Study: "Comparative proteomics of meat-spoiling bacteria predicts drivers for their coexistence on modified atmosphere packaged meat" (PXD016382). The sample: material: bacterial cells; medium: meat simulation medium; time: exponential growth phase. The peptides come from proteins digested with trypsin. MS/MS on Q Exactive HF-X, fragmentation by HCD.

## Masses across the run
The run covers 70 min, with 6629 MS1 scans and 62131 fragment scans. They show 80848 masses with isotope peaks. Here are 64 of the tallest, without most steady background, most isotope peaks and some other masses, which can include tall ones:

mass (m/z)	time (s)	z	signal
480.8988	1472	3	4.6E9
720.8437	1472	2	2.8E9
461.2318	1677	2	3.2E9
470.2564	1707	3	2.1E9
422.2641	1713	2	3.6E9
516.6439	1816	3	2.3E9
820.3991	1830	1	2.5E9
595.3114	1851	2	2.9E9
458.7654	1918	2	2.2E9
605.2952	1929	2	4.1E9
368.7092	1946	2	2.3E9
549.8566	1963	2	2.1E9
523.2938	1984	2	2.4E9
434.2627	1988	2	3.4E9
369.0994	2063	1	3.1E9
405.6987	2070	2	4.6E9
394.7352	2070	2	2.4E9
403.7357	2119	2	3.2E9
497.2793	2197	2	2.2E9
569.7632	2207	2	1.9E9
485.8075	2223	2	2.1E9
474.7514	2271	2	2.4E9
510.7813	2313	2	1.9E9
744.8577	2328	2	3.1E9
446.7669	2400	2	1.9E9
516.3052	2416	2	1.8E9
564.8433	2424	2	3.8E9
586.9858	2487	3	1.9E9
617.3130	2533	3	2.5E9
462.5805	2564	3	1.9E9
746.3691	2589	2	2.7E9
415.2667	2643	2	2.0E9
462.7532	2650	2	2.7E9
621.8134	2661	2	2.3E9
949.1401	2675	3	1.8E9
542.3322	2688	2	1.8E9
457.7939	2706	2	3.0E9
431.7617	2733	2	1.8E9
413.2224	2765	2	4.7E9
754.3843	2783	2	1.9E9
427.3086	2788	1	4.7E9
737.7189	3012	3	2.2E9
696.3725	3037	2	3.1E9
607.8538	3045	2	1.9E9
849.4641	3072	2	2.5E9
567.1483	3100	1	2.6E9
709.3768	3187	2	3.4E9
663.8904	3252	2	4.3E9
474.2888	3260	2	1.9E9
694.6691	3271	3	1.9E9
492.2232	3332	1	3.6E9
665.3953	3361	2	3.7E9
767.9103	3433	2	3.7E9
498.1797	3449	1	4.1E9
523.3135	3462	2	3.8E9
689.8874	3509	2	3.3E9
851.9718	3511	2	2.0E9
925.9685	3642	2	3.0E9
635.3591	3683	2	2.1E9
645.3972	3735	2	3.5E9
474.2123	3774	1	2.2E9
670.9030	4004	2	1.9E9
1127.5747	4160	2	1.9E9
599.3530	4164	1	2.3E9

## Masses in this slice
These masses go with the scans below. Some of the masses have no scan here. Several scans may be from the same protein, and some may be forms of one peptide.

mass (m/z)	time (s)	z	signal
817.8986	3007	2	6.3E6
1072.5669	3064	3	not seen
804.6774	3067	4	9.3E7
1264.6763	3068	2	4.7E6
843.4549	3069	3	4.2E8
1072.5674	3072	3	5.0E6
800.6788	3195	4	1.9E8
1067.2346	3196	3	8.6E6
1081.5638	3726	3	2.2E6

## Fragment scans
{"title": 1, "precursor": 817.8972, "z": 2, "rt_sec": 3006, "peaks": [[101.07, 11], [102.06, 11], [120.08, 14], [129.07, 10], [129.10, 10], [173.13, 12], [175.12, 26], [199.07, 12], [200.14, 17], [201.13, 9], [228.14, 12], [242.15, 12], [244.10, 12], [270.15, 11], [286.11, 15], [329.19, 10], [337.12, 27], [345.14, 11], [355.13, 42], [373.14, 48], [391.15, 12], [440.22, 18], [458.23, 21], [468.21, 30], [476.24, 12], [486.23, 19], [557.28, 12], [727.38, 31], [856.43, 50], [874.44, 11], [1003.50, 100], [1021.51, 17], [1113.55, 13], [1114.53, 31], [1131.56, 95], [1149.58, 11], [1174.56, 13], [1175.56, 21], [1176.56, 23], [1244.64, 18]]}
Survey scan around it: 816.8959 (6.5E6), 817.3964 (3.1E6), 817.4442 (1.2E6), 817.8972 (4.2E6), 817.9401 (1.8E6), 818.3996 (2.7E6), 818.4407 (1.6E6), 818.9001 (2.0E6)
Peptide call: ESSSIQFEND(-h2o)DLLR, probability 20%; or ESSSIQFENDD(-h2o)LLR, probability 20%
Too few site-determining ions to place the modification firmly.
Source protein: Formate acetyltransferase (pflB, A0AAW9KBM5), if the peptide is right
Fragment ions, assuming the first:
y1 175.12
y6 727.38
y7 856.43
y8 1003.50
y9 1131.56
y10 1244.64
b4 391.15
y9-H2O 1113.55
y9-NH3 1114.53
y9-H2O(2+) 557.28
b2-H2O 199.07
b3-H2O 286.11
b4-H2O 373.14
b5-H2O 486.23
a1 102.06
int(SI-CO) 173.13
int(SI) 201.13
int(IQ) 242.15
int(EN) 244.10
int(SIQ) 329.19
Imm-Q 101.07
Imm-F 120.08

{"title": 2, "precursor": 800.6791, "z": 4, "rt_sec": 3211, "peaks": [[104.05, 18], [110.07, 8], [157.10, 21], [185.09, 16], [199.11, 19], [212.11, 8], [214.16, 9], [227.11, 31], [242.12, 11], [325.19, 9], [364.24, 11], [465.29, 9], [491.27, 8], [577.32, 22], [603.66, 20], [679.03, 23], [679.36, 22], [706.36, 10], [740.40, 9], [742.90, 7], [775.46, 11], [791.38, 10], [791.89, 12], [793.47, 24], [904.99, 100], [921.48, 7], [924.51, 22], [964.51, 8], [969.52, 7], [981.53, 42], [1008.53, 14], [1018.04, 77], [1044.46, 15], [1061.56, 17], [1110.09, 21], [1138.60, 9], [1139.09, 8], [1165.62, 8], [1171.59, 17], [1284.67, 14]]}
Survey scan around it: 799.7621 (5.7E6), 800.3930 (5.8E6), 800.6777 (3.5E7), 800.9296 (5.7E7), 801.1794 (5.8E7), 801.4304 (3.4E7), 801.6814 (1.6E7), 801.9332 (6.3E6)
Peptide call: ILHTLTNMGPSPEPNLTVLYSSKEPTGFR, probability 99%
Source protein: Formate acetyltransferase (pflB, A0AAW9KBM5)
Fragment ions:
y5 577.32
y6 706.36
y8 921.48
y9 1008.53
y10 1171.59
y11 1284.67
y13(2+) 742.90
y16(2+) 904.99
y16(3+) 603.66
y17(2+) 969.52
y18(2+) 1018.04
y18(3+) 679.03
y19(2+) 1061.56
y20(2+) 1110.09
y20(3+) 740.40
y21(2+) 1138.60
b3 364.24
b4 465.29
b7 793.47
b8 924.51
b9 981.53
b9(2+) 491.27
b11 1165.62
b7-H2O 775.46
b9-NH3 964.51
int(PS-CO) 157.10
int(PS) 185.09
int(PT) 199.11
int(PN) 212.11
int(PE) 227.11
int(GPS) 242.12
int(PNL) 325.19
Imm-M 104.05
Imm-H 110.07

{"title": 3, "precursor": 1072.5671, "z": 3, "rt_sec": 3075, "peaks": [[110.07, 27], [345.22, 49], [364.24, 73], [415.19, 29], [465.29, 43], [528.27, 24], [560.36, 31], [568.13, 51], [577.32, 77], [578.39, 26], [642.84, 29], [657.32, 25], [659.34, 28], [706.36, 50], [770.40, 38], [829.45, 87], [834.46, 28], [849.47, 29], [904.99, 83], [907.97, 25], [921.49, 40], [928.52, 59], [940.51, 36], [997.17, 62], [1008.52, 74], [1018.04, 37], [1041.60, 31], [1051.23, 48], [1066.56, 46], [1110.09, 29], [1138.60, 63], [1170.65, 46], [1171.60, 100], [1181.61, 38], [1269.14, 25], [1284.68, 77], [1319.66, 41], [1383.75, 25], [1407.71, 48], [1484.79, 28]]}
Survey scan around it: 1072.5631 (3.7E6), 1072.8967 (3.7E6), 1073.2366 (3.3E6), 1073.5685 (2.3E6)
Compared with scan 2, this peptide measures about 15.99 Da heavier. Shared peaks include that scan's y8, y9, y10, y11, y16(2+), y18(2+), y20(2+) and y21(2+). Shifted by that mass: scan 2's b8 to 940.51, b11 to 1181.61.
Peptide call: ILHTLTNM(ox)GPSPEPNLTVLYSSKEPTGFR, probability 99%
Source protein: Formate acetyltransferase (pflB, A0AAW9KBM5)
Fragment ions:
y5 577.32
y6 706.36
y7 834.46
y8 921.49
y9 1008.52
y10 1171.60
y11 1284.68
y11(2+) 642.84
y12 1383.75
y13 1484.79
y16(2+) 904.99
y18(2+) 1018.04
y20(2+) 1110.09
y21(2+) 1138.60
y23(2+) 1269.14
y24(2+) 1319.66
y27(3+) 997.17
b3 364.24
b4 465.29
b8 940.51
b11 1181.61
b13 1407.71
b5-H2O 560.36
b17-H2O(2+) 907.97
precursor-CH4SO(3+) 1051.23
precursor-H2O(3+) 1066.56
Imm-H 110.07

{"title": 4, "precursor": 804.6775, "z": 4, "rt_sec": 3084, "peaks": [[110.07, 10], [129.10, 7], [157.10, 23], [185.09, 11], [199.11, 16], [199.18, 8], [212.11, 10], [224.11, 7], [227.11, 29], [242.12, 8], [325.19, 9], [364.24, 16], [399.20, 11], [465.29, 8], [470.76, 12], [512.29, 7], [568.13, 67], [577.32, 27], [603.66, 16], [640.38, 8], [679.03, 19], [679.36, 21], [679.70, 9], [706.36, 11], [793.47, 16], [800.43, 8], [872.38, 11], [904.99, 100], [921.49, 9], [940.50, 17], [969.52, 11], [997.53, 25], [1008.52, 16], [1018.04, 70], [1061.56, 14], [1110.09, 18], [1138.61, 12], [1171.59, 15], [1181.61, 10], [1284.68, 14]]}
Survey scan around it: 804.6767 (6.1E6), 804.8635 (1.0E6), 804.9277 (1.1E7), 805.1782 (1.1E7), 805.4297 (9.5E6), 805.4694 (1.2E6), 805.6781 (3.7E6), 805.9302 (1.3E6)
The same neutral mass as scan 3, at another charge and at about the same time. The peaks in common include that scan's y6, y8, y9, y10, y11, y16(2+), y18(2+) and y20(2+).
Peptide call: ILHTLTNM(ox)GPSPEPNLTVLYSSKEPTGFR, probability 99%
Source protein: Formate acetyltransferase (pflB, A0AAW9KBM5)
Fragment ions:
y5 577.32
y6 706.36
y8 921.49
y9 1008.52
y10 1171.59
y11 1284.68
y16(2+) 904.99
y16(3+) 603.66
y17(2+) 969.52
y18(2+) 1018.04
y18(3+) 679.03
y19(2+) 1061.56
y20(2+) 1110.09
b3 364.24
b4 465.29
b7 793.47
b8 940.50
b8(2+) 470.76
b9 997.53
b11 1181.61
a2 199.18
int(PS-CO) 157.10
int(PS) 185.09
int(PT) 199.11
int(PN) 212.11
int(GPS-H2O) 224.11
int(PE) 227.11
int(GPS) 242.12
int(PNL) 325.19
Imm-H 110.07

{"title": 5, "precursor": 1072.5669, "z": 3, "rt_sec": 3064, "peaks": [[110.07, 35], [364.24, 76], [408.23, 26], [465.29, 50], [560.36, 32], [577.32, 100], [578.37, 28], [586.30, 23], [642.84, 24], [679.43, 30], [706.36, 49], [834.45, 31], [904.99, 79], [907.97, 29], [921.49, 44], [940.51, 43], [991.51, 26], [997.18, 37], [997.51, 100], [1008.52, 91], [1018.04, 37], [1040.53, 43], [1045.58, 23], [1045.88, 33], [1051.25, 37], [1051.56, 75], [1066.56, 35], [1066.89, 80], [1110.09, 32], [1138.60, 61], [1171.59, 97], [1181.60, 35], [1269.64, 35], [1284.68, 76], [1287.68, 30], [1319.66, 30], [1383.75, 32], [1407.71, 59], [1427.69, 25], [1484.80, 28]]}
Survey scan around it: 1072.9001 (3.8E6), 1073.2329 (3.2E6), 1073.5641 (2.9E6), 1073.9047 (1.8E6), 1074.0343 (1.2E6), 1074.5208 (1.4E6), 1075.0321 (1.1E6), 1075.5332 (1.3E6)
Same precursor as scan 3 and at about the same time. The peaks in common include that scan's y12, y13, y16(2+), y18(2+), y20(2+), y21(2+), y24(2+) and y27(3+).
Peptide call: ILHTLTNM(ox)GPSPEPNLTVLYSSKEPTGFR, probability 99%
Source protein: Formate acetyltransferase (pflB, A0AAW9KBM5)
Fragment ions:
y5 577.32
y6 706.36
y7 834.45
y8 921.49
y9 1008.52
y10 1171.59
y10(2+) 586.30
y11 1284.68
y11(2+) 642.84
y12 1383.75
y13 1484.80
y16(2+) 904.99
y18(2+) 1018.04
y20(2+) 1110.09
y21(2+) 1138.60
y24(2+) 1319.66
y27(3+) 997.18
b3 364.24
b4 465.29
b5 578.37
b6 679.43
b8 940.51
b9 997.51
b11 1181.60
b13 1407.71
y9-NH3 991.51
b5-H2O 560.36
b17-H2O(2+) 907.97
precursor-H2O(3+) 1066.56
precursor-NH3(3+) 1066.89
Imm-H 110.07

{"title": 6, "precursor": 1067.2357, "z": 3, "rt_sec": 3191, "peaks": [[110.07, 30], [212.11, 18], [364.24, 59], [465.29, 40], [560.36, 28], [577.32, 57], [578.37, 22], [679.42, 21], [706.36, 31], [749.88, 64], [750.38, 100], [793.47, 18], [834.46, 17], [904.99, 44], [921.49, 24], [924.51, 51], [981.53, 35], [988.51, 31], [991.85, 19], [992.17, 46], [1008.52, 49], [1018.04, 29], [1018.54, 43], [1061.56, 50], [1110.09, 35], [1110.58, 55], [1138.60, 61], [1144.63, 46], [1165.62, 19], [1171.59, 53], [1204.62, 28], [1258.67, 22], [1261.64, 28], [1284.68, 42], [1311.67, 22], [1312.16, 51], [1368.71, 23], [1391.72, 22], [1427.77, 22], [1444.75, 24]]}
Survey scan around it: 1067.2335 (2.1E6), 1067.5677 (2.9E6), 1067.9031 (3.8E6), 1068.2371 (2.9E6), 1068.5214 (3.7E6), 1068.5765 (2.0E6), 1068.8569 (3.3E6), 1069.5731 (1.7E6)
Same neutral mass as scan 2, at another charge and at about the same time. Shared peaks include scan 2's y9, y10, y11, y16(2+), y18(2+), y19(2+), y20(2+) and y21(2+).
Peptide call: ILHTLTNMGPSPEPNLTVLYSSKEPTGFR, probability 99%
Source protein: Formate acetyltransferase (pflB, A0AAW9KBM5)
Fragment ions:
y5 577.32
y6 706.36
y7 834.46
y8 921.49
y9 1008.52
y10 1171.59
y11 1284.68
y16(2+) 904.99
y18(2+) 1018.04
y19(2+) 1061.56
y20(2+) 1110.09
y21(2+) 1138.60
y24(2+) 1311.67
y27(3+) 991.85
b3 364.24
b4 465.29
b5 578.37
b6 679.42
b7 793.47
b8 924.51
b9 981.53
b11 1165.62
b13 1391.72
b5-H2O 560.36
int(PN) 212.11
Imm-H 110.07
y18(2+) isotope 1018.54
y20(2+) isotope 1110.58
y24(2+) isotope 1312.16

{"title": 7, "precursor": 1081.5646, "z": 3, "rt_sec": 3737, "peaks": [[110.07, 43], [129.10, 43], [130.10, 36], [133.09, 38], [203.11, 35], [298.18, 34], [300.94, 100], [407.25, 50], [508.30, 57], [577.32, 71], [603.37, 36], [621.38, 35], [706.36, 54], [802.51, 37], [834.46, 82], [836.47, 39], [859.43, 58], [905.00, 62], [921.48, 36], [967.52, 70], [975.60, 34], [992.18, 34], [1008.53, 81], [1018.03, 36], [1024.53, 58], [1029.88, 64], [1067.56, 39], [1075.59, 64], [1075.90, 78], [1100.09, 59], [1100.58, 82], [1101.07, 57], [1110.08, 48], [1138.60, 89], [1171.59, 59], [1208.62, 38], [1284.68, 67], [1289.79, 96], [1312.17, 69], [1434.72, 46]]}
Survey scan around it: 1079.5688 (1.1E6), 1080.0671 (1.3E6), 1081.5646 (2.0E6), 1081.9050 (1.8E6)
Relative to scan 2, this peptide measures about 42.98 Da heavier. Recurring here: scan 2's y8, y9, y10, y11, y16(2+), y18(2+), y20(2+) and y21(2+). Shifted by that mass: scan 2's b7 to 836.47, b8 to 967.52, b9 to 1024.53, b11 to 1208.62.
Peptide call: (carb)-ILHTLTNMGPSPEPNLTVLYSSKEPTGFR, probability 85%
Source protein: Formate acetyltransferase (pflB, A0AAW9KBM5)
Fragment ions:
y5 577.32
y6 706.36
y7 834.46
y8 921.48
y9 1008.53
y10 1171.59
y11 1284.68
y16(2+) 905.00
y18(2+) 1018.03
y20(2+) 1110.08
y21(2+) 1138.60
b3 407.25
b4 508.30
b5 621.38
b7 836.47
b8 967.52
b9 1024.53
b11 1208.62
b13 1434.72
y20-H2O(2+) 1101.07
b5-H2O 603.37
a1 129.10
precursor-NH3(3+) 1075.90
Imm-H 110.07

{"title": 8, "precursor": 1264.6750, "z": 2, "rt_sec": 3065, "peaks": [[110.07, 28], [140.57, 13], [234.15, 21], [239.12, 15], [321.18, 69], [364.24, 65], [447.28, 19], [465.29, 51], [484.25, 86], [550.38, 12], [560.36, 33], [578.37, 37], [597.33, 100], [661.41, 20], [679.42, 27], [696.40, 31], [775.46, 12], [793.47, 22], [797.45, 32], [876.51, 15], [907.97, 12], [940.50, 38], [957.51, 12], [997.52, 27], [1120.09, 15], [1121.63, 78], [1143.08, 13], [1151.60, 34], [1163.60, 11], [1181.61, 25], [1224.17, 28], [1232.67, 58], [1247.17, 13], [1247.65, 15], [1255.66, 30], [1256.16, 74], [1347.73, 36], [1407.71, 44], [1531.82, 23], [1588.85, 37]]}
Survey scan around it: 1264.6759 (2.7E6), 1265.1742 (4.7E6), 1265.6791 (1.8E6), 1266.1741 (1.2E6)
Compared with scan 5, the neutral mass is about 687.34 Da lighter. Shared peaks include scan 5's b3, b4, b5, b6, b8, b9, b11 and b13. Moved by the same mass: that scan's y8 to 234.15 (y2 here), y9 to 321.18 (y3 here), y10 to 484.25 (y4 here), y11 to 597.33 (y5 here), y12 to 696.40 (y6 here).
Peptide call: ILHTLTNM(ox)GPSPEPNLTVLYSSK, probability 99%
Source protein: Formate acetyltransferase (pflB, A0AAW9KBM5)
Fragment ions:
y2 234.15
y3 321.18
y4 484.25
y5 597.33
y6 696.40
y7 797.45
y10 1121.63
y12 1347.73
y14 1531.82
y15 1588.85
y21(2+) 1151.60
b3 364.24
b4 465.29
b5 578.37
b6 679.42
b7 793.47
b8 940.50
b9 997.52
b11 1181.61
b13 1407.71
y11-H2O 1232.67
y21-NH3(2+) 1143.08
b4-H2O 447.28
b5-H2O 560.36
b6-H2O 661.41
b7-H2O 775.46
b8-CH4SO 876.51
b11-H2O 1163.60
b17-H2O(2+) 907.97
b18-H2O(2+) 957.51
a5 550.38
precursor-H2O(2+) 1255.66
precursor-NH3(2+) 1256.16
int(HT) 239.12
Imm-H 110.07

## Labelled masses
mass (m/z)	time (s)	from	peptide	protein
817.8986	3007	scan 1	ESSSIQFEND(-h2o)DLLR (only a guess)	pflB, if the peptide is right
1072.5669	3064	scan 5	ILHTLTNM(ox)GPSPEPNLTVLYSSKEPTGFR	pflB
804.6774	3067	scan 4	ILHTLTNM(ox)GPSPEPNLTVLYSSKEPTGFR	pflB
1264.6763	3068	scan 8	ILHTLTNM(ox)GPSPEPNLTVLYSSK	pflB
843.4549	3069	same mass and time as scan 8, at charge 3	ILHTLTNM(ox)GPSPEPNLTVLYSSK	pflB
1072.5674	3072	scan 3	ILHTLTNM(ox)GPSPEPNLTVLYSSKEPTGFR	pflB
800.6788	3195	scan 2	ILHTLTNMGPSPEPNLTVLYSSKEPTGFR	pflB
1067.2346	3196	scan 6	ILHTLTNMGPSPEPNLTVLYSSKEPTGFR	pflB
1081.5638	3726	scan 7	(carb)-ILHTLTNMGPSPEPNLTVLYSSKEPTGFR	pflB

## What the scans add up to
- Scans 2, 3, 4, 5, 6, 7 and 8: 2 peptides of Formate acetyltransferase (pflB, A0AAW9KBM5). These scans cover residues 345-373 of its 748 residues. Scan 1 may belong here too.